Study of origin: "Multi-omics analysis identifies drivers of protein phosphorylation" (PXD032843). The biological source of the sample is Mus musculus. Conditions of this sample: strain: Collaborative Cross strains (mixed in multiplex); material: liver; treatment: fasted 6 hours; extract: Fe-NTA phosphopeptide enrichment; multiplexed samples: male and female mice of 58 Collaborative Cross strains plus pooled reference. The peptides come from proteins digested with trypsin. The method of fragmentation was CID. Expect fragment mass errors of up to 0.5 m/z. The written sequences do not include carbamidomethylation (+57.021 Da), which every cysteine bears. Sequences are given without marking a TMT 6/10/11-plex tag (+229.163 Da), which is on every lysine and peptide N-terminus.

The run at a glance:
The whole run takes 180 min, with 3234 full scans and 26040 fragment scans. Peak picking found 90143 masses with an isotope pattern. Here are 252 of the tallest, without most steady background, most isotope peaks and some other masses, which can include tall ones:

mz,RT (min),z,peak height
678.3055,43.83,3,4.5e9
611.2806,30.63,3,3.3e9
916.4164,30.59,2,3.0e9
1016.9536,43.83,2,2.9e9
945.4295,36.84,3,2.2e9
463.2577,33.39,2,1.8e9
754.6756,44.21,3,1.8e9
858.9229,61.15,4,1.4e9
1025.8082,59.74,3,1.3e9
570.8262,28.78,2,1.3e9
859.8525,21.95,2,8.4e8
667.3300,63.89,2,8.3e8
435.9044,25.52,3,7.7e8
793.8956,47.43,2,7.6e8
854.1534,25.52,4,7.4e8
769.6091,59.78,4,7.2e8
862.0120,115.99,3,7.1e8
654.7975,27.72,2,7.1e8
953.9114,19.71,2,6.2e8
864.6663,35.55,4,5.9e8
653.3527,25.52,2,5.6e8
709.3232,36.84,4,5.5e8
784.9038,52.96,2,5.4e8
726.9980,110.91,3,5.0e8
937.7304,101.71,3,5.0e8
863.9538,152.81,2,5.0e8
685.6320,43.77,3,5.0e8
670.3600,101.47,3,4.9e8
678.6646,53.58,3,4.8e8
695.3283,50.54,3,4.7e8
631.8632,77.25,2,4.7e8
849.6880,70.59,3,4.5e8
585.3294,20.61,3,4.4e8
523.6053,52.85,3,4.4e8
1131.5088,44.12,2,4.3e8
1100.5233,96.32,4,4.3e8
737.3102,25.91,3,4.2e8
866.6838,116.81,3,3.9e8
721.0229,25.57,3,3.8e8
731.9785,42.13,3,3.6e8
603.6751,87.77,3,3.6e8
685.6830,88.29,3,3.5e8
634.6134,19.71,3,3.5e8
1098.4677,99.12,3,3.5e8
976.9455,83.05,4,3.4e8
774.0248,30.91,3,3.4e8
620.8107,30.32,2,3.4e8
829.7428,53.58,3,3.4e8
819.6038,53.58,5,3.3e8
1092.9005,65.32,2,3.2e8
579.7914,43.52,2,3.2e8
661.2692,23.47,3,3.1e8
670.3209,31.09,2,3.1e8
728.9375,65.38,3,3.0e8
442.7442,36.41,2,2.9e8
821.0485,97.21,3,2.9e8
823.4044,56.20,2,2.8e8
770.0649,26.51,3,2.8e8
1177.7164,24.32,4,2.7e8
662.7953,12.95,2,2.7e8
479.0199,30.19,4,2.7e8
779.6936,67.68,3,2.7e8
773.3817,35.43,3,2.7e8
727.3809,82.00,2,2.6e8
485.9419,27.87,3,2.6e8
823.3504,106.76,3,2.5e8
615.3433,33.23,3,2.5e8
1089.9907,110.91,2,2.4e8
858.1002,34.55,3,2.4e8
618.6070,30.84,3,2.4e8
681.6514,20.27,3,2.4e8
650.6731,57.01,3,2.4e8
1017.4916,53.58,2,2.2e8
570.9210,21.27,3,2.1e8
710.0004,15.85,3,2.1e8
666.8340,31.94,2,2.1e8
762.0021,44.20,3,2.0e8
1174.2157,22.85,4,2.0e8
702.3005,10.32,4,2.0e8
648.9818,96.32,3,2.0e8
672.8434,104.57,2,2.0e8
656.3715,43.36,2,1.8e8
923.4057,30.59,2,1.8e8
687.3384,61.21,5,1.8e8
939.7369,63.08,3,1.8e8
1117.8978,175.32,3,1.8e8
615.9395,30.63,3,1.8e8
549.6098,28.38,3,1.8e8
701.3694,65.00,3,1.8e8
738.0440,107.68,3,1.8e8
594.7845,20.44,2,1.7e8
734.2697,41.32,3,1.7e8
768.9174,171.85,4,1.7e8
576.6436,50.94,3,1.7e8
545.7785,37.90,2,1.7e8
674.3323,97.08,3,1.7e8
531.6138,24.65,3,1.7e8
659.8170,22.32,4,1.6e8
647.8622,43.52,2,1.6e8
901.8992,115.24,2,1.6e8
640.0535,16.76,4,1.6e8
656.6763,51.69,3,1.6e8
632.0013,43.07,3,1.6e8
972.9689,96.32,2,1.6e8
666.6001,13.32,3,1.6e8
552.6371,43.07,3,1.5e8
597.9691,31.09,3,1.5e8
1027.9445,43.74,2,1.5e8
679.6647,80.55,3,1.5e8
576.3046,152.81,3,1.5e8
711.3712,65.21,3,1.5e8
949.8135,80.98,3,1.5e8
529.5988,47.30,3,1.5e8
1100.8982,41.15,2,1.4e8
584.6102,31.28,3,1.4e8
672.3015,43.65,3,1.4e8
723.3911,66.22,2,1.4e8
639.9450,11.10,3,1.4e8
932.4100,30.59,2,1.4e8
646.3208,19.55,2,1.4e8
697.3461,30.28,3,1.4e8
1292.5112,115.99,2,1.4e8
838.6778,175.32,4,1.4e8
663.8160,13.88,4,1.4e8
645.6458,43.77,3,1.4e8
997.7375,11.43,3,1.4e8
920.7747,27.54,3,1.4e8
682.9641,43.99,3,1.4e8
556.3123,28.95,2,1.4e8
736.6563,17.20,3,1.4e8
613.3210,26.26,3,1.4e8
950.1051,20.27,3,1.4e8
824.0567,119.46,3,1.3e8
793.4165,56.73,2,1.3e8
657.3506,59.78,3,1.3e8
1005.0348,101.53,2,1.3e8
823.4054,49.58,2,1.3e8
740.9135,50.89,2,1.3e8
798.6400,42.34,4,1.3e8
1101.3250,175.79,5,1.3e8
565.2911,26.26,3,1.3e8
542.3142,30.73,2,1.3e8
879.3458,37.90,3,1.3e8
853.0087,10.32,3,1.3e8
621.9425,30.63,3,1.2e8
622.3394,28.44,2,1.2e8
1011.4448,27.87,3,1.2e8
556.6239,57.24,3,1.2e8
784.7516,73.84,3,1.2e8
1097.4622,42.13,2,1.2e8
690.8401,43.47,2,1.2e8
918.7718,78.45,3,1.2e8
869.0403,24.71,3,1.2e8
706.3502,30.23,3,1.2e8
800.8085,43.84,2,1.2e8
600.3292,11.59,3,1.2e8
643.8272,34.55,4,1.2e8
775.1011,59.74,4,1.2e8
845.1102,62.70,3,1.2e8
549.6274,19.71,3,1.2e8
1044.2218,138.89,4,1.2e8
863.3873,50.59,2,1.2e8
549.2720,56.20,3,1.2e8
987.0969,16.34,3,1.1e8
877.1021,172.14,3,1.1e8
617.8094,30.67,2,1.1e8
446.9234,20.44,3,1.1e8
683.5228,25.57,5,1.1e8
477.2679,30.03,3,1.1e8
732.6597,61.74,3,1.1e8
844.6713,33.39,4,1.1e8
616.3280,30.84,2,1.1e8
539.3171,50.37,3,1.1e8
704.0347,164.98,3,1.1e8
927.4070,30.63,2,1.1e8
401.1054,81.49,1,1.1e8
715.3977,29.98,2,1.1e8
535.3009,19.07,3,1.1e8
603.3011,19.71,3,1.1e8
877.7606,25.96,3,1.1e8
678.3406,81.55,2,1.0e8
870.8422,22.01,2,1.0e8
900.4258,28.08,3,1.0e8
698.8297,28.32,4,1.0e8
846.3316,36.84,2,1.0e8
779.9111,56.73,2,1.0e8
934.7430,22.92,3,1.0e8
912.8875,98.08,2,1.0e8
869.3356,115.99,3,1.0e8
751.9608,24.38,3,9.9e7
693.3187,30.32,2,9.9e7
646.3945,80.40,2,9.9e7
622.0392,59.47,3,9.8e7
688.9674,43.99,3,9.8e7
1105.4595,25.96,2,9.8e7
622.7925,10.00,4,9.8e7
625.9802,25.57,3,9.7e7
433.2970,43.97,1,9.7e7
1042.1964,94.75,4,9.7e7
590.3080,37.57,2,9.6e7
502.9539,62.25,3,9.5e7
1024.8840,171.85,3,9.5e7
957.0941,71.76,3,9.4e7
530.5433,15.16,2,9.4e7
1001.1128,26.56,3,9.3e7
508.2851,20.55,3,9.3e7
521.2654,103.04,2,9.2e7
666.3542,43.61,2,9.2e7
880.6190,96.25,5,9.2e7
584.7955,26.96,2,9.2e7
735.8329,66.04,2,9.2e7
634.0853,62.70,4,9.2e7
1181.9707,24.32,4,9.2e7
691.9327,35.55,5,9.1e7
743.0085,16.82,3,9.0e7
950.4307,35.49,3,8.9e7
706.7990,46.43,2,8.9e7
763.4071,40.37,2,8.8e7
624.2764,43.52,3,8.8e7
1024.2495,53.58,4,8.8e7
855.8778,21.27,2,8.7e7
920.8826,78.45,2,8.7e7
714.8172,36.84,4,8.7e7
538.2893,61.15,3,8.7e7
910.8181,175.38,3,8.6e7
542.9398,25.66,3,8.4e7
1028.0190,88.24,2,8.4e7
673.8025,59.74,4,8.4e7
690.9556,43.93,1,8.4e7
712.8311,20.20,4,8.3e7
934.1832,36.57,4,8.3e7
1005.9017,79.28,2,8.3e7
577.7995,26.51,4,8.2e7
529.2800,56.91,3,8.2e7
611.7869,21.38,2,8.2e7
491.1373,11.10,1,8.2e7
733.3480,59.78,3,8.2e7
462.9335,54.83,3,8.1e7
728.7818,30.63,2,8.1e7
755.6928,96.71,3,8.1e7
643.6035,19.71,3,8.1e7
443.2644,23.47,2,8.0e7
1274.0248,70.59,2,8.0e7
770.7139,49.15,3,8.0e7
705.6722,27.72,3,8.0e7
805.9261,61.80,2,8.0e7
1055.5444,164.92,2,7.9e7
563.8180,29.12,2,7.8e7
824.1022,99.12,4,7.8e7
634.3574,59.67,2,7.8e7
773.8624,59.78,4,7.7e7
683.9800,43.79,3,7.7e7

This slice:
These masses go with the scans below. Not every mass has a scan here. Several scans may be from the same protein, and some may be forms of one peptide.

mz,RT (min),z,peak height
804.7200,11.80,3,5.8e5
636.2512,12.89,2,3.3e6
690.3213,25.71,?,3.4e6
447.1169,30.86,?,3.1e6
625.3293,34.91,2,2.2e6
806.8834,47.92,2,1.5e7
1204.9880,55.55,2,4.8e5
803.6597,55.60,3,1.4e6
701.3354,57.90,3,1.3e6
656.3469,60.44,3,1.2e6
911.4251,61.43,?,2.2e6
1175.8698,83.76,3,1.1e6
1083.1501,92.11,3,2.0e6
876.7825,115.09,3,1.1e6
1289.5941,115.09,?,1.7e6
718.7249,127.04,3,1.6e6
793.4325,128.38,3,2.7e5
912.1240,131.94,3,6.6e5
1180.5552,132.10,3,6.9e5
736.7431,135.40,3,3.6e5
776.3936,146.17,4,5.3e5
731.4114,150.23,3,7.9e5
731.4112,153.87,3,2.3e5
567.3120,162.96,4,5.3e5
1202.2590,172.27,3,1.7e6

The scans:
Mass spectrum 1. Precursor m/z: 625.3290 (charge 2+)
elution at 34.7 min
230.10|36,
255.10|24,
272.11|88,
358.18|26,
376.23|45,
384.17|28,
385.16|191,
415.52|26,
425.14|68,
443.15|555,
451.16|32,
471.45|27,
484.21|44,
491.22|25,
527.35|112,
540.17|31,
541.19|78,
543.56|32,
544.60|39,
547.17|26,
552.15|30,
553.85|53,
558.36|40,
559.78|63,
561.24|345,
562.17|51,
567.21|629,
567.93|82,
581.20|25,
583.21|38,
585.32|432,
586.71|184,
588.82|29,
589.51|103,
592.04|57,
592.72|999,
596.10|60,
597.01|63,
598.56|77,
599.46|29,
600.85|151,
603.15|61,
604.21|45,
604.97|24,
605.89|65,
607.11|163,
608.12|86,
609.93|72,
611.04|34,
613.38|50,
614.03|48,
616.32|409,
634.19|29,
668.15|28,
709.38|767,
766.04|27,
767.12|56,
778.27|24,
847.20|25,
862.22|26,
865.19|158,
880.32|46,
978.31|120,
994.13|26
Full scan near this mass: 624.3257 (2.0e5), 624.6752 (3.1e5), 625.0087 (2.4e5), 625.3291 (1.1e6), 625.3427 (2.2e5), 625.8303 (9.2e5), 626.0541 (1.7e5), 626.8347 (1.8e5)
Annotation: y2 = 272.11 | y3 = 385.16 | y4 = 484.21 | y6 = 709.38 | b3 = 541.19 | b6 = 865.19 | b7 = 978.31 | y2-NH3 = 255.10 | b3-H3PO4 = 443.15 | b4-H3PO4 = 540.17 | precursor-H2O²⁺ = 616.32
First choice: GSS[Phospho]PQVLPR, 90% or GS[Phospho]SPQVLPR, 5%
The site of the modification is ambiguous.
From: Immunoglobulin superfamily member 11 (Igsf11, P0C673)

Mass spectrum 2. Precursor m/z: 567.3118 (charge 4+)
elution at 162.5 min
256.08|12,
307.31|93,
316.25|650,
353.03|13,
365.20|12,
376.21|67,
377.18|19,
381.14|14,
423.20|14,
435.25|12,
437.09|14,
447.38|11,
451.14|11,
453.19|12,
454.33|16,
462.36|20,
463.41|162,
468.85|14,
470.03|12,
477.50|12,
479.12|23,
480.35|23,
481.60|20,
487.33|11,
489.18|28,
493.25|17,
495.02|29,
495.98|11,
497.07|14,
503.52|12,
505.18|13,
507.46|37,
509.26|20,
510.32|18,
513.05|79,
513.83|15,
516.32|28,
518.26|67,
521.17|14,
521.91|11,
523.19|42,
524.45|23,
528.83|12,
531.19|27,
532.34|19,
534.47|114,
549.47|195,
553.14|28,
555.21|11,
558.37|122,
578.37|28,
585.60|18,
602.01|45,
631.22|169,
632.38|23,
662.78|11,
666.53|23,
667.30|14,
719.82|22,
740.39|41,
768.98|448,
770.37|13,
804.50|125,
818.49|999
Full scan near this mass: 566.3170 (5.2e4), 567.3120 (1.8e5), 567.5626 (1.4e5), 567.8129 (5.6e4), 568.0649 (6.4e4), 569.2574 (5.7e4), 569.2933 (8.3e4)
Annotation: y1 = 376.21 | y2 = 463.41 | y3 = 534.47 | y4 = 631.22 | y4²⁺ = 316.25 | y9²⁺ = 553.14 | b12²⁺ = 768.98 | b13²⁺ = 818.49 | y3-H2O = 516.32 | b12-H3PO4²⁺ = 719.82 | y1+i = 377.18 | y4+i = 632.38
First choice: ILSDVT[Phospho]HSAVFGVPASK, 40% or ILS[Phospho]DVTHSAVFGVPASK, 30% or ILSDVTHS[Phospho]AVFGVPASK, 25%
The site of the modification is ambiguous.
From: AP2-associated protein kinase 1 (Aak1, Q3UHJ0)

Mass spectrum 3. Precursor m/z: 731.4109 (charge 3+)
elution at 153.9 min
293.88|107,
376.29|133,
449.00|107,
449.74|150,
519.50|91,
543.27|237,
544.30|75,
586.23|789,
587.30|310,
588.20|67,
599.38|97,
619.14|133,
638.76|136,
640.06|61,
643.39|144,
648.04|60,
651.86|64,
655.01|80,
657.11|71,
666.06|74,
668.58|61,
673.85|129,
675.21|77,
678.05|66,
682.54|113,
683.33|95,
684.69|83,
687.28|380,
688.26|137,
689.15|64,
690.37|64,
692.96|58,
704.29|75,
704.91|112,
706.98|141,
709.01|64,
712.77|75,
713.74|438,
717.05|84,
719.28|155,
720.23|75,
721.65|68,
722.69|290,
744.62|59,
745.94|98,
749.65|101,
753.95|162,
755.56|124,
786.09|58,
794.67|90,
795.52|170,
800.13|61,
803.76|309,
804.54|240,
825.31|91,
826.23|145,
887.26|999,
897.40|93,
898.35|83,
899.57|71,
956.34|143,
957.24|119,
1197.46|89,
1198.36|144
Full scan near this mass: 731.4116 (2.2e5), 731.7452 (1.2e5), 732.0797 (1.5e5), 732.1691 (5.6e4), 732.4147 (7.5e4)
Annotation: y1 = 376.29 | y3 = 586.23 | y4 = 687.28 | y6 = 897.40 | y9²⁺ = 619.14 | y10²⁺ = 684.69 | b3 = 543.27 | b7 = 956.34 | b13²⁺ = 803.76 | y10-H2O²⁺ = 675.21 | b10-H3PO4 = 1197.46 | b10-H3PO4²⁺ = 599.38 | b12-H3PO4²⁺ = 704.29 | b6 or y13²⁺ = 825.31 | b3+i = 544.30 | y3+i = 587.30 | y4+i = 688.26
First choice: ISLPGQMTGT[Phospho]PITPLK, 85% or ISLPGQMT[Phospho]GTPITPLK, 15%
The site of the modification is ambiguous.
From: Golgi reassembly-stacking protein 2 (Gorasp2, Q99JX3)

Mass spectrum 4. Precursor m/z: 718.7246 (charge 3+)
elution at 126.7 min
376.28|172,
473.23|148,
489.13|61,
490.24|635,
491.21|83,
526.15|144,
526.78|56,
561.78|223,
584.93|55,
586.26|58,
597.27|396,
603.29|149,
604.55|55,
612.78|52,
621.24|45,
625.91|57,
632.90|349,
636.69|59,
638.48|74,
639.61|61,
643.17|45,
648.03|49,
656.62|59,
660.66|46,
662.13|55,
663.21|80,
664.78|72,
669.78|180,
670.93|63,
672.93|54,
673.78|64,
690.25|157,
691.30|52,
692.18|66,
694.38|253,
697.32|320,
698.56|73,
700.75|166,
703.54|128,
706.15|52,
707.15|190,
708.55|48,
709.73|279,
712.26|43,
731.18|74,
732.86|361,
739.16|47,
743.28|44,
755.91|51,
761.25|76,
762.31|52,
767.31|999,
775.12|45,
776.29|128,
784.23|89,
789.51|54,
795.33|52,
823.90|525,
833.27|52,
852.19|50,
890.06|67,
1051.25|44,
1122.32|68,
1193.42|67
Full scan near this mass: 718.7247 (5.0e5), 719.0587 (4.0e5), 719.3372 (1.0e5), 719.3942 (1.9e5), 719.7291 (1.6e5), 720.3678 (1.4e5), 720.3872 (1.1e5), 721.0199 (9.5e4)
Annotation: y1 = 376.28 | y2 = 490.24 | y3 = 603.29 | y4 = 690.25 | y5 = 761.25 | y12²⁺ = 708.55 | b4 = 739.16 | b7²⁺ = 526.15 | b8²⁺ = 561.78 | b9 = 1193.42 | b9²⁺ = 597.27 | b10²⁺ = 632.90 | b11²⁺ = 697.32 | b12²⁺ = 732.86 | b13²⁺ = 776.29 | b15²⁺ = 890.06 | y2-NH3 = 473.23 | y3-NH3 = 586.26 | b13-H2O²⁺ = 767.31 | b14-H3PO4²⁺ = 784.23 | b14-H2O²⁺ = 823.90 | y2+i = 491.21 | y4+i = 691.30
First choice: ST[Phospho]QLLQAAAAEASLNK, 50% or S[Phospho]TQLLQAAAAEASLNK, 45%
The site of the modification is ambiguous.
From: AP2-associated protein kinase 1 (Aak1, Q3UHJ0)

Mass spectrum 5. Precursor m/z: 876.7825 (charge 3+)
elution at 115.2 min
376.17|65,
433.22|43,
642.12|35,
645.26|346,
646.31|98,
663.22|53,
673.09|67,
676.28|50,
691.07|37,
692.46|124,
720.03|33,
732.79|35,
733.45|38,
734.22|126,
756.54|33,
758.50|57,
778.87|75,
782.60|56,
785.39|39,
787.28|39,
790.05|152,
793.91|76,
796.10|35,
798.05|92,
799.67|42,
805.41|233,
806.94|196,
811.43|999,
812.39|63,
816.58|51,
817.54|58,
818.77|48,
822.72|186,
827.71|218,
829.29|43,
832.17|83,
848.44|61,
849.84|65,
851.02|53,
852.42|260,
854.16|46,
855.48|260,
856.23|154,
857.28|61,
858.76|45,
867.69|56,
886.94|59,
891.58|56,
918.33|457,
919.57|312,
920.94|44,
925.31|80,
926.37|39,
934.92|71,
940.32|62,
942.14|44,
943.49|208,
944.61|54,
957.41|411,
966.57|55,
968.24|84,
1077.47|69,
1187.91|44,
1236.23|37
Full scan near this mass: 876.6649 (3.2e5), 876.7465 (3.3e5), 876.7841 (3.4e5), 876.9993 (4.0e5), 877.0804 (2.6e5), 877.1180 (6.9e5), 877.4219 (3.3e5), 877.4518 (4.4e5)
Annotation: y1 = 376.17 | y2 = 433.22 | y4 = 645.26 | y6 = 925.31 | y12²⁺ = 778.87 | b4 = 663.22 | b5 = 734.22 | b7 = 918.33 | b15²⁺ = 852.42 | y7-H3PO4 = 940.32 | y14-H3PO4²⁺ = 806.94 | b16-H3PO4²⁺ = 886.94 | b17-H3PO4²⁺ = 943.49 | y4+i = 646.31 | y6+i = 926.37
First choice: GVNYALAPGSQTSDLS[Phospho]LPDGK, 98%
From: H-2 class I histocompatibility antigen, K-D alpha chain (H2-K1, P01902)

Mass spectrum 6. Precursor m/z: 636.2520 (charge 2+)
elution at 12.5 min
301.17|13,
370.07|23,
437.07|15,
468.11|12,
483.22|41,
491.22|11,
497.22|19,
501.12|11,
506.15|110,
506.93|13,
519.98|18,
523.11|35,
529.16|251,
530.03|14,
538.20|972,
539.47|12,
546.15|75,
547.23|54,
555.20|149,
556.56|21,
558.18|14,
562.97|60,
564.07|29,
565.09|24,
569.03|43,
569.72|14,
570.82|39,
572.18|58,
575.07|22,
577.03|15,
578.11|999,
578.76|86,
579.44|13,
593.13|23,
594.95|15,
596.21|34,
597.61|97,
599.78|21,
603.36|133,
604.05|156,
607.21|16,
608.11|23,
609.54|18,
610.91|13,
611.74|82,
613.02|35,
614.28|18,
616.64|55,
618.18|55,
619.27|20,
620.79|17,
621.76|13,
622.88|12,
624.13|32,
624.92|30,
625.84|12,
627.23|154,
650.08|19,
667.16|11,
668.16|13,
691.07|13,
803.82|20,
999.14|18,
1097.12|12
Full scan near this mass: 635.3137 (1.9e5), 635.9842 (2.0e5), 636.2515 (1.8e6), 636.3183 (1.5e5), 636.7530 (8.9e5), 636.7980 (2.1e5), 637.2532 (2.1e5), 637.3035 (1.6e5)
Annotation: y4 = 604.05 | y4-H3PO4 = 506.15 | y5-H3PO4 = 593.13 | b2-H3PO4 = 370.07 | b3-H3PO4 = 483.22 | precursor-H2O²⁺ = 627.23
First choice: AS[Phospho]LSS[Phospho]M[Oxidation]DR, 75% or AS[Phospho]LS[Phospho]SM[Oxidation]DR, 15%
The site of the modification is ambiguous.
From: Transporter (Slc6a12, Q8VCS9)

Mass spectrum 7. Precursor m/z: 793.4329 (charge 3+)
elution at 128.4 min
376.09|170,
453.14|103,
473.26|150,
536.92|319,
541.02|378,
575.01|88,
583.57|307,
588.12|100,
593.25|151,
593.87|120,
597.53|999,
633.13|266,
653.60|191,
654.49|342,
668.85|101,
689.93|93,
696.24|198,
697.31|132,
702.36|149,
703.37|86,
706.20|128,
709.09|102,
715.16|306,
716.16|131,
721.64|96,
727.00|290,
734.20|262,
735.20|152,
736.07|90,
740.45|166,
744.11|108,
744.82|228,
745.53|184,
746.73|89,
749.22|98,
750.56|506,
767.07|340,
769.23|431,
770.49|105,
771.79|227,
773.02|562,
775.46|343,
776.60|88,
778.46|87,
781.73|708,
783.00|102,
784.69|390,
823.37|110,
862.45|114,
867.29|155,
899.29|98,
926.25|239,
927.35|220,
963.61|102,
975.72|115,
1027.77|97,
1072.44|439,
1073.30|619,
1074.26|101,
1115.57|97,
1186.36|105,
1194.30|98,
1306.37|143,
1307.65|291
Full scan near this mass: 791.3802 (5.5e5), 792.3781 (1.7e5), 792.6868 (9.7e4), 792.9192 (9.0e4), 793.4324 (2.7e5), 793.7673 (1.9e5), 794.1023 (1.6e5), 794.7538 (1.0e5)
Annotation: y3 = 453.14 | y6 = 734.20 | y9 = 1072.44 | y9²⁺ = 536.92 | y10²⁺ = 593.25 | y13²⁺ = 727.00 | b5 = 715.16 | b7 = 926.25 | b10²⁺ = 597.53 | b11²⁺ = 653.60 | b12²⁺ = 702.36 | b17²⁺ = 963.61 | y15-H2O²⁺ or b14²⁺ = 823.37 | y7 or b15-H2O²⁺ = 862.45 | b5+i = 716.16 | y6+i = 735.20
First choice: AGQTQPNPGILPIQPALT[Phospho]PR, 90%
From: AP2-associated protein kinase 1 (Aak1, Q3UHJ0)

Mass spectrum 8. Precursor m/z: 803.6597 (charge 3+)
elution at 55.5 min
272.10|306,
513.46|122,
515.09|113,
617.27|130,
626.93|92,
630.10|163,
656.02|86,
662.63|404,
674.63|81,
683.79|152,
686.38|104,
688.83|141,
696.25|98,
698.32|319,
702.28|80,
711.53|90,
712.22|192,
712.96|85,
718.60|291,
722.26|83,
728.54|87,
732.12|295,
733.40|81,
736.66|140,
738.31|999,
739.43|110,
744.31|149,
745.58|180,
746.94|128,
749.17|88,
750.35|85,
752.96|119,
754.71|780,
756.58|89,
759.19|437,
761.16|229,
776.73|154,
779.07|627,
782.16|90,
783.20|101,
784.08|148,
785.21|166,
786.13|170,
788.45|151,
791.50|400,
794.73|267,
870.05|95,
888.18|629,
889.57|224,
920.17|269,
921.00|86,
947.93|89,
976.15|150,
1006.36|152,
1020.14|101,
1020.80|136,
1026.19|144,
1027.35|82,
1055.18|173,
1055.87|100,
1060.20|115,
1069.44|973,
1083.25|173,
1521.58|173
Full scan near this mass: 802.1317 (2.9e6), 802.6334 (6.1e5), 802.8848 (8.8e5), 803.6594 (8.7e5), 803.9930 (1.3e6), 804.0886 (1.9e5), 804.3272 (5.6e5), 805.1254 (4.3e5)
Annotation: y2 = 272.10 | y4 = 515.09 | y5 = 630.10 | y6 = 759.19 | y7 = 888.18 | y12²⁺ = 745.58 | b5 = 791.50 | b6 = 920.17 | b7 = 1083.25 | b10²⁺ = 711.53 | b11 = 1521.58 | b11²⁺ = 761.16 | b14²⁺ = 947.93 | b15²⁺ = 976.15 | b16²⁺ = 1069.44 | y12-H3PO4²⁺ = 696.25 | b10-H3PO4²⁺ = 662.63 | b12-H3PO4²⁺ = 776.73 | b6+i = 921.00
First choice: ESSEEEYDS[Phospho]GVEEDGWPR, 98%
From: ATP-dependent clpX-like chaperone, mitochondrial (Clpx, Q9JHS4)

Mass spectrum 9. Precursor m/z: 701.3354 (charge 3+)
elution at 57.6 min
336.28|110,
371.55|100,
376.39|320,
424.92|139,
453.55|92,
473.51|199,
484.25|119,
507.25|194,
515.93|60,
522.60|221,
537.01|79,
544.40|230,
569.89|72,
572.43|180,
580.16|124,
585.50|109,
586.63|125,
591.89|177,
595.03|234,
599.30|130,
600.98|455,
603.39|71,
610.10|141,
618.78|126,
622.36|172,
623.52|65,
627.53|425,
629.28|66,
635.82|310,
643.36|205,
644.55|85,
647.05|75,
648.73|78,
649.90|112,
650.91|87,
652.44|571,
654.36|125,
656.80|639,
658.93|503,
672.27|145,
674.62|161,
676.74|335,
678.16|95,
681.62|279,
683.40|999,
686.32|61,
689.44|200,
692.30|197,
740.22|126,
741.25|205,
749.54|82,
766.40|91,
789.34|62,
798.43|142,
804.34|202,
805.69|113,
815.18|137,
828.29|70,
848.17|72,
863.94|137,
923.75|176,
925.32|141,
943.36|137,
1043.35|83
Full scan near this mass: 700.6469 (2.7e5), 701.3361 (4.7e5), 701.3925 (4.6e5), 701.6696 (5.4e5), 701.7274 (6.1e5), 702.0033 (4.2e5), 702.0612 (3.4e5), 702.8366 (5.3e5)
Annotation: y1 = 376.39 | y2 = 507.25 | y3 = 622.36 | y5 = 848.17 | y5²⁺ = 424.92 | y7²⁺ = 537.01 | y8²⁺ = 580.16 | y10²⁺ = 681.62 | b7 = 828.29 | b8 = 943.36 | b9²⁺ = 515.93 | b12²⁺ = 676.74 | b14²⁺ = 798.43 | b15²⁺ = 863.94 | b5-H2O = 652.44 | b14-H3PO4²⁺ = 749.54 | b14-H2O²⁺ = 789.34 | b15-H3PO4²⁺ = 815.18 | b4 or b10²⁺ = 599.30 | b12-H3PO4²⁺ or b11²⁺ = 627.53 | b6 or b13²⁺ = 741.25 | y3+i = 623.52
First choice: ALGQAASDSS[Phospho]GPEDMK, 85% or ALGQAASDS[Phospho]SGPEDMK, 15%
The site of the modification is ambiguous.
From: BOS complex subunit NOMO1 (Nomo1, Q6GQT9)

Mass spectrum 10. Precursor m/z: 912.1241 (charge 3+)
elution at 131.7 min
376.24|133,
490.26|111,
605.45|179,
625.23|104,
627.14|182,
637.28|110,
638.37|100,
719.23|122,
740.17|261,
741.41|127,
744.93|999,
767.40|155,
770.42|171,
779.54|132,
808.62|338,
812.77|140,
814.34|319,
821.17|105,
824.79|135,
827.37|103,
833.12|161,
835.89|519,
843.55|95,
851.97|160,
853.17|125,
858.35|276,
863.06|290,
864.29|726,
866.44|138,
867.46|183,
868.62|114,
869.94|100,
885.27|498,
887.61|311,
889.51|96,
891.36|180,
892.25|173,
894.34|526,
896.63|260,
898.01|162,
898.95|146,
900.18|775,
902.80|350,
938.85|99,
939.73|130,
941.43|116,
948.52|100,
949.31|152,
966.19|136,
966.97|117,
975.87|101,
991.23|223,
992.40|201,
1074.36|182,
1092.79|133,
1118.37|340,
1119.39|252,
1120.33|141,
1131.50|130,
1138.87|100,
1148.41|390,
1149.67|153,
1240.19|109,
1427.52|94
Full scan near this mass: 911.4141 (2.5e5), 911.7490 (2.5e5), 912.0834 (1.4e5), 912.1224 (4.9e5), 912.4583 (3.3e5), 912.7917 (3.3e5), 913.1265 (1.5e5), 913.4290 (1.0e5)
Annotation: -
First choice: none found

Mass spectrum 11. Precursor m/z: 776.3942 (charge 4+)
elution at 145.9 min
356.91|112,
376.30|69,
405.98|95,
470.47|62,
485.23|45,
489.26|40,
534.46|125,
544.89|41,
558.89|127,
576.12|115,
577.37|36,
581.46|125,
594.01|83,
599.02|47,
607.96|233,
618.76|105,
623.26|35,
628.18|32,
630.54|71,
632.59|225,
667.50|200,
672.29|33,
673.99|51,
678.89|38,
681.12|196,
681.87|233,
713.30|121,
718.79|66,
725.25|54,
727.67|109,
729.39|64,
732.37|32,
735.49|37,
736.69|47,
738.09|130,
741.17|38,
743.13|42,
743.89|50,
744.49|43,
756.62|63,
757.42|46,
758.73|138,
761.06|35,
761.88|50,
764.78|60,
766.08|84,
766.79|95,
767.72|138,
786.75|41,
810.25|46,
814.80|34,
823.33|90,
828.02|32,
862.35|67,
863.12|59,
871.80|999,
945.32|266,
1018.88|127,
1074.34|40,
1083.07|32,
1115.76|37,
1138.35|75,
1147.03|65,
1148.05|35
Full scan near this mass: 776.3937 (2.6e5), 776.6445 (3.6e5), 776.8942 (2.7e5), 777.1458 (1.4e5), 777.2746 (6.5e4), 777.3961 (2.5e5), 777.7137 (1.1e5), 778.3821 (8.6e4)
Annotation: y1 = 376.30 | y2 = 489.26 | y4 = 713.30 | y11²⁺ = 738.09 | y12²⁺ = 766.79 | y13²⁺ = 823.33 | y14²⁺ = 871.80 | y14³⁺ = 581.46 | y15²⁺ = 945.32 | y16²⁺ = 1018.88 | b5 = 810.25 | b5²⁺ = 405.98 | b7²⁺ = 534.46 | b8²⁺ = 607.96 | b5-H3PO4²⁺ = 356.91 | b7-H3PO4²⁺ = 485.23 | b8-H3PO4²⁺ = 558.89 | b9-H3PO4²⁺ = 632.59 | b12-H3PO4²⁺ = 766.08 | b10-H3PO4²⁺ or b9²⁺ = 681.12
First choice: RAS[Phospho]ADEQFFPLGQTMSNSLHSIK, 99%
From: Phosphorylase b kinase regulatory subunit alpha, liver isoform (Phka2, Q8BWJ3)

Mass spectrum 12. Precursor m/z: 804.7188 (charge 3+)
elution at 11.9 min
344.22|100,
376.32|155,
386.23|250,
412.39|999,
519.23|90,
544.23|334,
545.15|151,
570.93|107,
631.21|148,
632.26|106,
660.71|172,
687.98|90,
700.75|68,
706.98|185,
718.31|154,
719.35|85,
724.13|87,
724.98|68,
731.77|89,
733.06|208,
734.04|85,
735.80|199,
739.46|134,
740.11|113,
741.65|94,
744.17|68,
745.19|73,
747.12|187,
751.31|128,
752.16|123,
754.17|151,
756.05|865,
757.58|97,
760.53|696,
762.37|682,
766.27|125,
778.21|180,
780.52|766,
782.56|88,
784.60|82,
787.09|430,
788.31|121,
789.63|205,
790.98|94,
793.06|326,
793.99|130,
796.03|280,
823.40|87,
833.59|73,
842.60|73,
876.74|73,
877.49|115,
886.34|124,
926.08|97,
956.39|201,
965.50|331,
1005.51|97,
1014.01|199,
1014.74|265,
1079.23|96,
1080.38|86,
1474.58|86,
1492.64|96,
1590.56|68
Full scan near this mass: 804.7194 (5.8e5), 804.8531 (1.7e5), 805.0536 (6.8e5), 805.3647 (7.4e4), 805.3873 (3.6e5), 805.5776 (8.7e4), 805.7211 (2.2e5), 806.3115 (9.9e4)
Annotation: y1 = 376.32 | y3 = 544.23 | y4 = 631.21 | y5 = 718.31 | y17²⁺ = 1014.01 | b1 = 386.23 | b5 = 823.40 | b5²⁺ = 412.39 | b11²⁺ = 724.13 | y16-H2O²⁺ = 956.39 | b12-NH3 = 1590.56 | b14-H3PO4²⁺ = 842.60 | b15-H3PO4²⁺ = 886.34 | b15-H2O²⁺ = 926.08 | y7 or y16²⁺ = 965.50 | y3+i = 545.15 | y5+i = 719.35
First choice: RPPQDGSS[Phospho]AQNCSSSPAK, 60% or RPPQDGS[Phospho]SAQNCSSSPAK, 30%
The site of the modification is ambiguous.
From: Transporter (Slc6a12, Q8VCS9)

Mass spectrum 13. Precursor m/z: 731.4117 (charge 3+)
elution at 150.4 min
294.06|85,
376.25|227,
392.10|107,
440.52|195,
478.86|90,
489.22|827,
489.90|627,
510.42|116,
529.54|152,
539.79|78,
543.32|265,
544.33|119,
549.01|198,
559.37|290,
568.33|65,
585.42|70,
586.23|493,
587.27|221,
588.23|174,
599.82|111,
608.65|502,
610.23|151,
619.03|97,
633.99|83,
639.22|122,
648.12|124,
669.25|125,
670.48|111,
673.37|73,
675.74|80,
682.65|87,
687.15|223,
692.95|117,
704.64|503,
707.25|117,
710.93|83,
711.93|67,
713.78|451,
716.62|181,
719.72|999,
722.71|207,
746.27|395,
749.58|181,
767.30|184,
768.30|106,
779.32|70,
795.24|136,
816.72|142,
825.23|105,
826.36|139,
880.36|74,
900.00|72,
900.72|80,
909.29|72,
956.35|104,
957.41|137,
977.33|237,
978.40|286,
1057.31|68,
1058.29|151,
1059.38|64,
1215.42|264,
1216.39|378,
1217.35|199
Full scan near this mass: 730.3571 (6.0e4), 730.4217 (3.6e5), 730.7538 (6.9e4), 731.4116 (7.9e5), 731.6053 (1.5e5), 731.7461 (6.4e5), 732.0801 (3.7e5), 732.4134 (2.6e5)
The same precursor as scan 3, but 4 min earlier. A modification may sit on another residue here, which would move the fragments between the two sites. Recurring here: that scan's b3, b7, y1, y3 and y9²⁺.
Annotation: y1 = 376.25 | y2 = 489.22 | y3 = 586.23 | y4 = 767.30 | y5 = 880.36 | y6 = 977.33 | y7²⁺ = 539.79 | y9²⁺ = 619.03 | b3 = 543.32 | b7 = 956.35 | b8 = 1057.31 | b8²⁺ = 529.54 | b10 = 1215.42 | b10²⁺ = 608.65 | b12²⁺ = 713.78 | b15²⁺ = 909.29 | b12-H2O²⁺ = 704.64 | b15-H2O²⁺ = 900.00 | y4-H3PO4 or a5 = 669.25 | y13²⁺ or b6 = 825.23 | b3+i = 544.33 | y3+i = 587.27 | y4+i = 768.30
First choice: ISLPGQMTGTPIT[Phospho]PLK, 95%
From: Golgi reassembly-stacking protein 2 (Gorasp2, Q99JX3)

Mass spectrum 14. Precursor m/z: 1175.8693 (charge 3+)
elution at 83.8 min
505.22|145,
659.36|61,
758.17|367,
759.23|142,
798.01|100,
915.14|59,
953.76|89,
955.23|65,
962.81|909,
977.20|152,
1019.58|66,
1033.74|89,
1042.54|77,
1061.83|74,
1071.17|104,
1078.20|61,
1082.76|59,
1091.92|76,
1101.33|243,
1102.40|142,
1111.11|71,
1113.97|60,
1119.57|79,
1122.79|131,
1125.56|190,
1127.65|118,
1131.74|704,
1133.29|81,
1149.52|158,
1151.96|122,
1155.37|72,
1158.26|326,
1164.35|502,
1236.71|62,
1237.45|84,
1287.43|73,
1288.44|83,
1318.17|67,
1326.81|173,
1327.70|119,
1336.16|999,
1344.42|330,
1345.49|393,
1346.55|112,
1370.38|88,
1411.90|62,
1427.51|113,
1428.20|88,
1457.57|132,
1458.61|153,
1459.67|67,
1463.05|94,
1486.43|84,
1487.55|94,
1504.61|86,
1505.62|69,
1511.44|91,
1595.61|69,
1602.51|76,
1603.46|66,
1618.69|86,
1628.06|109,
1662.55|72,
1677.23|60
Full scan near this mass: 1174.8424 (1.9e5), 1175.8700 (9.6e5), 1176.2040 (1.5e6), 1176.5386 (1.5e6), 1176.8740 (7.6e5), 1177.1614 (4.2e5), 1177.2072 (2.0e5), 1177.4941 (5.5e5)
Annotation: y5 = 659.36 | y7 = 915.14 | y9 = 1101.33 | y10 = 1287.43 | y11 = 1344.42 | y12 = 1457.57 | y13²⁺ = 798.01 | y17²⁺ = 962.81 | y20²⁺ = 1113.97 | y23²⁺ = 1236.71 | y28²⁺ = 1511.44 | b3 = 505.22 | b13 = 1487.55 | b14 = 1602.51 | b6-H3PO4 = 758.17 | b12-H3PO4 = 1288.44 | b14-H3PO4 = 1504.61 | b20-H3PO4²⁺ = 1042.54 | b21-H3PO4²⁺ = 1071.17 | b22-H3PO4²⁺ = 1164.35 | b25²⁺ or y26-H3PO4²⁺ = 1370.38 | y27²⁺ or b27²⁺ = 1463.05 | b6-H3PO4+i = 759.23 | y9+i = 1102.40 | b14-H3PO4+i = 1505.62 | b14+i = 1603.46
First choice: SSTPSS[Phospho]PTGTSSTDSGGQHLGWGEQQGQWLR, 55% or SSTPS[Phospho]SPTGTSSTDSGGQHLGWGEQQGQWLR, 20% or SSTPSSPT[Phospho]GTSSTDSGGQHLGWGEQQGQWLR, 5%
The site of the modification is ambiguous.
From: Phosphorylase b kinase regulatory subunit alpha, liver isoform (Phka2, Q8BWJ3)

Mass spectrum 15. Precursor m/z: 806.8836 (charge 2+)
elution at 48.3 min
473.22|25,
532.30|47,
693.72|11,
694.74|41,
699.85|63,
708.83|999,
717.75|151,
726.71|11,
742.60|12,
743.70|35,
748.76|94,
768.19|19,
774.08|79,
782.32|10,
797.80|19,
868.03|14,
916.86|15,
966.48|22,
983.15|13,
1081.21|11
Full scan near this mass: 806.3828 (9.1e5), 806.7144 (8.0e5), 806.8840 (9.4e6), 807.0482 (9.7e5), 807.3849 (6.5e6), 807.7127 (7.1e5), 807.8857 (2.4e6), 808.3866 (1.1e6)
Annotation: y2 = 532.30 | y5²⁺ = 473.22 | b6 = 966.48
First choice: AS[Phospho]LSS[Phospho]MDRK, 45% or ASLS[Phospho]S[Phospho]MDRK, 30% or AS[Phospho]LS[Phospho]SMDRK, 10%
The site of the modification is ambiguous.
From: Transporter (Slc6a12, Q8VCS9)

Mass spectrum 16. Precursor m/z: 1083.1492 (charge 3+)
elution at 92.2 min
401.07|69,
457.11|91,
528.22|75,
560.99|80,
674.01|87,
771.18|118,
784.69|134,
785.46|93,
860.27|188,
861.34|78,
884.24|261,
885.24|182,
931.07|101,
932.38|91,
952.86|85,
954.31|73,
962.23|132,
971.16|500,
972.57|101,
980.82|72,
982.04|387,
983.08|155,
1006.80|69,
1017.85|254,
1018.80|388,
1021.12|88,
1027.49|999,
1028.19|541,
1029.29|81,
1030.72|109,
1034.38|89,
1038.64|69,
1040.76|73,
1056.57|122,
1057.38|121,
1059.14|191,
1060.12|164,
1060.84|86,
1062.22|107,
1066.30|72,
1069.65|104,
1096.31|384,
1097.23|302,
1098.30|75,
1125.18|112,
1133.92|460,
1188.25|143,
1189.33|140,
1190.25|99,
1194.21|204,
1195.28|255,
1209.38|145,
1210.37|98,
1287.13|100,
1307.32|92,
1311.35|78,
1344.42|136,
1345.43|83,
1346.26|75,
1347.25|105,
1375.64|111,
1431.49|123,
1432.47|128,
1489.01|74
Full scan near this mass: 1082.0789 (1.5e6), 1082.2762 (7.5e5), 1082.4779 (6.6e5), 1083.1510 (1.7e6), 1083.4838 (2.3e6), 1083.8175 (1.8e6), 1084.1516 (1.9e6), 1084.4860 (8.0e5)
Annotation: y3 = 401.07 | y4 = 560.99 | y5 = 674.01 | y7 = 860.27 | y8 = 931.07 | y10 = 1059.14 | y11 = 1188.25 | y13 = 1344.42 | y14 = 1431.49 | y15²⁺ = 784.69 | y18²⁺ = 971.16 | y19²⁺ = 1027.49 | y21²⁺ = 1133.92 | y24²⁺ = 1311.35 | y25²⁺ = 1347.25 | b7 = 982.04 | b10 = 1307.32 | b16²⁺ = 980.82 | b17²⁺ = 1030.72 | b3-H3PO4 = 457.11 | b4-H3PO4 = 528.22 | b6-H3PO4 = 771.18 | b7-H3PO4 = 884.24 | b8-NH3 = 1062.22 | b9-H3PO4 = 1096.31 | b10-H3PO4 = 1209.38 | b9 or b21²⁺ = 1194.21 | y12 or b23²⁺ = 1287.13 | y7+i = 861.34 | b7-H3PO4+i = 885.24 | b7+i = 983.08 | y10+i = 1060.12 | b9-H3PO4+i = 1097.23 | b10-H3PO4+i = 1210.37 | y13+i = 1345.43 | y14+i = 1432.47
First choice: SAS[Phospho]AENIPDLPCDHSGVEGAAGELCPER, 65% or S[Phospho]ASAENIPDLPCDHSGVEGAAGELCPER, 35%
The site of the modification is ambiguous.
From: Biotin--protein ligase (Hlcs, Q920N2)

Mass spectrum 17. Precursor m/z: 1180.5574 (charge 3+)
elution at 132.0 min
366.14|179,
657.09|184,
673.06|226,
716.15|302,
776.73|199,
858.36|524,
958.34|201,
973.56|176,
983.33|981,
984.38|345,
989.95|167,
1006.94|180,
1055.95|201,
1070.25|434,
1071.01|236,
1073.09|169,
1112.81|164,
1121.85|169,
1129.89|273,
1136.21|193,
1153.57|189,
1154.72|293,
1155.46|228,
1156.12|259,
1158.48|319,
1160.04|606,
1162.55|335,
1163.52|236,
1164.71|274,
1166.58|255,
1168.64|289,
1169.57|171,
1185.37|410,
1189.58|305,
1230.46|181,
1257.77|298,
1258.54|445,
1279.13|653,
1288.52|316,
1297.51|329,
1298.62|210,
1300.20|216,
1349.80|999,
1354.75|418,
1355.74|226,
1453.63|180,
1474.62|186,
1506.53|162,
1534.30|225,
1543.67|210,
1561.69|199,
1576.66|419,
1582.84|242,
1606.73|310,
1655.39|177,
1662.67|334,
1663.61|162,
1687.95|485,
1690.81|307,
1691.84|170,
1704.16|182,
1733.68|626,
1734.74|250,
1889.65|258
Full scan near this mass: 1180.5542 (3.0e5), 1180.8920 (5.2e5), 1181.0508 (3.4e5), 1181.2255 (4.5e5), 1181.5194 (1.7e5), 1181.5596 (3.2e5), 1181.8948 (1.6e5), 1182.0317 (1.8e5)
Annotation: y7 = 716.15 | y10 = 983.33 | y11 = 1070.25 | y13 = 1297.51 | y16²⁺ = 776.73 | y20²⁺ = 989.95 | y30²⁺ = 1506.53 | b6 = 958.34 | b11 = 1474.62 | b12 = 1561.69 | b13 = 1662.67 | b14 = 1733.68 | b19²⁺ = 1121.85 | b22²⁺ = 1279.13 | b16-H3PO4 = 1889.65 | b19-H3PO4²⁺ = 1073.09 | b19-H2O²⁺ = 1112.81 | b20-H3PO4²⁺ = 1129.89 | b22-H3PO4²⁺ = 1230.46 | b8 or y25-H3PO4²⁺ = 1185.37 | y10+i = 984.38 | y13+i = 1298.62 | b13+i = 1663.61 | b14+i = 1734.74
First choice: WLNDAENLSSDSTASS[Phospho]PSALNSPGLGAEGLNR, 50% or WLNDAENLSSDSTAS[Phospho]SPSALNSPGLGAEGLNR, 15% or WLNDAENLSSDST[Phospho]ASSPSALNSPGLGAEGLNR, 10% or WLNDAENLSSDSTASSPS[Phospho]ALNSPGLGAEGLNR, 5%
The site of the modification is ambiguous.
From: POU domain, class 2, transcription factor 1 (Pou2f1, P25425), if the peptide is right

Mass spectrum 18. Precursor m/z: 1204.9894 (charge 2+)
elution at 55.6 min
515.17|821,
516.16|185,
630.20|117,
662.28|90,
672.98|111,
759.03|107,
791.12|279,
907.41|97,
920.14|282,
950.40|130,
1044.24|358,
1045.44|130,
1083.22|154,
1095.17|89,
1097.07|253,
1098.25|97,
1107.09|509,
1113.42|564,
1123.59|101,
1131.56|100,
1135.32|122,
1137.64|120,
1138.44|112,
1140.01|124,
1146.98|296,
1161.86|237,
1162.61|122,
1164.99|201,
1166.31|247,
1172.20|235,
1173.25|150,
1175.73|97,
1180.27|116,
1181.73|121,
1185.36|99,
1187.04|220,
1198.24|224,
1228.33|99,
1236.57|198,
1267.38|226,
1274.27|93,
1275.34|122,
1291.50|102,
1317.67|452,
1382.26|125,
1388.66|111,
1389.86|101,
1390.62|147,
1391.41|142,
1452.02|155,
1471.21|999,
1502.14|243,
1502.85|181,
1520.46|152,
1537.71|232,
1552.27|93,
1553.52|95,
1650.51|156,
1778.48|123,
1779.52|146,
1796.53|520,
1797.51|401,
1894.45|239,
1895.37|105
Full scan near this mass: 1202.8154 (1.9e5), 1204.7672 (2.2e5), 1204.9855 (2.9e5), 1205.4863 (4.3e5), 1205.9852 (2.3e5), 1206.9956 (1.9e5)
Same neutral mass as scan 8, in a different charge state and at about the same time. Shared peaks include scan 8's b5, b6, b7, y4, y5 and y6.
Annotation: y4 = 515.17 | y5 = 630.20 | y6 = 759.03 | y9 = 1044.24 | b5 = 791.12 | b6 = 920.14 | b7 = 1083.22 | b8 = 1198.24 | b12 = 1650.51 | b13 = 1779.52 | b14 = 1894.45 | y10-H3PO4 = 1113.42 | y11-H3PO4 = 1228.33 | y13-H3PO4 = 1520.46 | y15-H3PO4 = 1778.48 | b8-H2O = 1180.27 | b9-H3PO4 = 1267.38 | b14-H3PO4 = 1796.53 | y4+i = 516.16 | y9+i = 1045.44 | b14-H3PO4+i = 1797.51 | b14+i = 1895.37
First choice: ESSEEEYDS[Phospho]GVEEDGWPR, 99%
From: ATP-dependent clpX-like chaperone, mitochondrial (Clpx, Q9JHS4)

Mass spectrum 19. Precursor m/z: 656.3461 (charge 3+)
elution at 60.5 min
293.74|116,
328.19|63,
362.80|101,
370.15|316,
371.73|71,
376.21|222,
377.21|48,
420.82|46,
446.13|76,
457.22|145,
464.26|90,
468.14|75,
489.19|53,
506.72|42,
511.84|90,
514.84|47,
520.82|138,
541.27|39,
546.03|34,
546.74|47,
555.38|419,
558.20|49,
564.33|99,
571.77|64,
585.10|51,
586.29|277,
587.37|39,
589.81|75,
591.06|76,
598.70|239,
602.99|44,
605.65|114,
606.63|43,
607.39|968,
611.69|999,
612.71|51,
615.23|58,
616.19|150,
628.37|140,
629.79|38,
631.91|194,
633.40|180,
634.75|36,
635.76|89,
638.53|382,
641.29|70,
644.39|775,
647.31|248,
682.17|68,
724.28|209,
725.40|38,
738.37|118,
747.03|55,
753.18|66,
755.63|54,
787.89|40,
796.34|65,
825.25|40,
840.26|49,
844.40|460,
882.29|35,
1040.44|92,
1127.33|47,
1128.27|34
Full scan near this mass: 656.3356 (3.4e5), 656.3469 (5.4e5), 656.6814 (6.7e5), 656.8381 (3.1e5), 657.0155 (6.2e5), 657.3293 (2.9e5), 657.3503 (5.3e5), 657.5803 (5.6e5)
Annotation: y1 = 376.21 | y3 = 586.29 | y3²⁺ = 293.74 | y6²⁺ = 464.26 | y7²⁺ = 514.84 | y9²⁺ = 571.77 | y10²⁺ = 615.23 | b2 = 457.22 | b5 = 738.37 | b9 = 1040.44 | b9²⁺ = 520.82 | b10²⁺ = 564.33 | b14²⁺ = 796.34 | y4-H3PO4²⁺ = 328.19 | y5-H3PO4²⁺ = 371.73 | b4-H2O = 633.40 | b9-H2O²⁺ = 511.84 | b10-H2O²⁺ = 555.38 | b11-H2O²⁺ = 598.70 | y3+i = 587.37
First choice: INPPSSGGTSSS[Phospho]PIK, 98%
From: POU domain, class 2, transcription factor 1 (Pou2f1, P25425)

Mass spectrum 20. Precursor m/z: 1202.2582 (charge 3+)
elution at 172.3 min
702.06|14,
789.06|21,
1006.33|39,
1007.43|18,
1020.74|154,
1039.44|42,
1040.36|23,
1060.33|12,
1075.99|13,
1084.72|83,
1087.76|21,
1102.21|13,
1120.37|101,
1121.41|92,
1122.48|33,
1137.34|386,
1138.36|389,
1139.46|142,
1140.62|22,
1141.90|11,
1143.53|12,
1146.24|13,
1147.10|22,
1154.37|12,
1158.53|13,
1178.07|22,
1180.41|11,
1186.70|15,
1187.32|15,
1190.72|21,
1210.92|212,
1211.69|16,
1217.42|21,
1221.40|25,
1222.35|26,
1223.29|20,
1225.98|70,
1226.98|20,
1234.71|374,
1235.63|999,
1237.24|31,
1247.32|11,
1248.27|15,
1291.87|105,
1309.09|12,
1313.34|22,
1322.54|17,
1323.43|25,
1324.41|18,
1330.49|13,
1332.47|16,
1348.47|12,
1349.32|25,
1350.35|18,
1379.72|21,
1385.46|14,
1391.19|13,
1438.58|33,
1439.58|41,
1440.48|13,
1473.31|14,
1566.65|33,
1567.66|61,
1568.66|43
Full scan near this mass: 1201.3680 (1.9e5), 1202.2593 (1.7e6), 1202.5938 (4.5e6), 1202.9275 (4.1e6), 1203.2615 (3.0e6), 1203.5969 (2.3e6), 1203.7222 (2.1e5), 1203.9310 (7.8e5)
Annotation: y11 = 1120.37 | y12 = 1221.40 | y24²⁺ = 1234.71 | b9 = 1137.34 | b23²⁺ = 1291.87 | b9-H3PO4 = 1039.44 | b9-H3PO4+i = 1040.36
First choice: LGGS[Phospho]AESLIPGFQPTQGDAFTTPSFSAGTGLQR, 55% or LGGSAES[Phospho]LIPGFQPTQGDAFTTPSFSAGTGLQR, 25%
The site of the modification is ambiguous.
From: a variant or close relative of AP2-associated protein kinase 1 (Aak1, Q3UHJ0)

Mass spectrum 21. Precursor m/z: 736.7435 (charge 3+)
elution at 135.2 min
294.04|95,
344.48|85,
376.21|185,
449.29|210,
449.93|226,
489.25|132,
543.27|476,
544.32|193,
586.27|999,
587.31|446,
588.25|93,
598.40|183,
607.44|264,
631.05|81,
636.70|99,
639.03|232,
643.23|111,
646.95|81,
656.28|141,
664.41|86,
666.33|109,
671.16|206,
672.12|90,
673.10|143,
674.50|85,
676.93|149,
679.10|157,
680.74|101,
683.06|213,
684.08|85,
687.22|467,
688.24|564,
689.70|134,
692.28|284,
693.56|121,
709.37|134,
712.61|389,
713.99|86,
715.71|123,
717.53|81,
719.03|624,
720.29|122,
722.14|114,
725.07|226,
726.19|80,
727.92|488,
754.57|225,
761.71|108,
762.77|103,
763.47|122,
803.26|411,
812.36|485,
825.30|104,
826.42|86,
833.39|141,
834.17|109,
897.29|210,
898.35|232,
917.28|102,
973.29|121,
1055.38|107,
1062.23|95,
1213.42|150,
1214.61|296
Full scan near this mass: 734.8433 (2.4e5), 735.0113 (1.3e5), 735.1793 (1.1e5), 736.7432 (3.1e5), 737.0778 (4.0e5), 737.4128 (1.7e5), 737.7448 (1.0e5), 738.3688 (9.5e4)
Compared with scan 13, the neutral mass is about 16.00 Da heavier. Shared peaks include that scan's b3, y1, y2 and y3.
Annotation: y1 = 376.21 | y2 = 489.25 | y3 = 586.27 | y4 = 687.22 | y6²⁺ = 449.29 | y10²⁺ = 692.28 | y13²⁺ = 833.39 | b3 = 543.27 | b6 = 825.30 | b13²⁺ = 812.36 | y10-H3PO4²⁺ = 643.23 | b10-H3PO4²⁺ = 607.44 | b12-H3PO4²⁺ = 712.61 | b10²⁺ or b11-H3PO4²⁺ = 656.28 | b3+i = 544.32 | y3+i = 587.31
First choice: ISLPGQM[Oxidation]TGT[Phospho]PITPLK, 55% or ISLPGQM[Oxidation]T[Phospho]GTPITPLK, 35%
The site of the modification is ambiguous.
From: Golgi reassembly-stacking protein 2 (Gorasp2, Q99JX3)

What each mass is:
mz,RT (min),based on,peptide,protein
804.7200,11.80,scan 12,RPPQDGSS[Phospho]AQNCSSSPAK (site uncertain),Slc6a12
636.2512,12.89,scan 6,AS[Phospho]LSS[Phospho]M[Oxidation]DR (site uncertain),Slc6a12
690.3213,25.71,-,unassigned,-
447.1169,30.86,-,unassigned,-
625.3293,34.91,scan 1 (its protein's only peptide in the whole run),GSS[Phospho]PQVLPR (site uncertain),Igsf11 (rests on one peptide)
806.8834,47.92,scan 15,AS[Phospho]LSS[Phospho]MDRK (site uncertain),Slc6a12
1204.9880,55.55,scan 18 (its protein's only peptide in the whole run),ESSEEEYDS[Phospho]GVEEDGWPR,Clpx (rests on one peptide)
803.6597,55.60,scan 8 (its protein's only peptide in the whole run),ESSEEEYDS[Phospho]GVEEDGWPR,Clpx (rests on one peptide)
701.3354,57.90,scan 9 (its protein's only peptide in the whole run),ALGQAASDSS[Phospho]GPEDMK (site uncertain),Nomo1 (rests on one peptide)
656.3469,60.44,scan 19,INPPSSGGTSSS[Phospho]PIK,Pou2f1
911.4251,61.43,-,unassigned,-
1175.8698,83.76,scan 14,SSTPSS[Phospho]PTGTSSTDSGGQHLGWGEQQGQWLR (site uncertain),Phka2
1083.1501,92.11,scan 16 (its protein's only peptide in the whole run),SAS[Phospho]AENIPDLPCDHSGVEGAAGELCPER (site uncertain),Hlcs (rests on one peptide)
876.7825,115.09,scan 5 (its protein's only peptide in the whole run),GVNYALAPGSQTSDLS[Phospho]LPDGK,H2-K1 (rests on one peptide)
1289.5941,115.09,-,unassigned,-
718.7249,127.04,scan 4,ST[Phospho]QLLQAAAAEASLNK (site uncertain),Aak1
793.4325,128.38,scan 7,AGQTQPNPGILPIQPALT[Phospho]PR,Aak1
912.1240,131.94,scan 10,unassigned,-
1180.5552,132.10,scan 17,WLNDAENLSSDSTASS[Phospho]PSALNSPGLGAEGLNR (uncertain),"Pou2f1, if the peptide is right"
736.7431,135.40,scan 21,ISLPGQM[Oxidation]TGT[Phospho]PITPLK (site uncertain),Gorasp2
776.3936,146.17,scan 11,RAS[Phospho]ADEQFFPLGQTMSNSLHSIK,Phka2
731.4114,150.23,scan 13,ISLPGQMTGTPIT[Phospho]PLK,Gorasp2
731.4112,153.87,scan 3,ISLPGQMTGT[Phospho]PITPLK (site uncertain),Gorasp2
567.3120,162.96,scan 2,ILSDVT[Phospho]HSAVFGVPASK (site uncertain),Aak1
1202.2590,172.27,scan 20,LGGS[Phospho]AESLIPGFQPTQGDAFTTPSFSAGTGLQR (site uncertain),a variant or close relative of Aak1

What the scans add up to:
- Scans 2, 4, 7 and 20: 4 peptides of AP2-associated protein kinase 1 (Aak1, Q3UHJ0) or of its close relatives.
- Scans 6, 12 and 15: 3 peptides of Transporter (Slc6a12, Q8VCS9). These scans cover residues 10-18 and 599-616 of its 628 residues.
- Scans 11 and 14: 2 peptides of Phosphorylase b kinase regulatory subunit alpha, liver isoform (Phka2, Q8BWJ3). These scans cover residues 1013-1035 and 1039-1069 of its 1235 residues.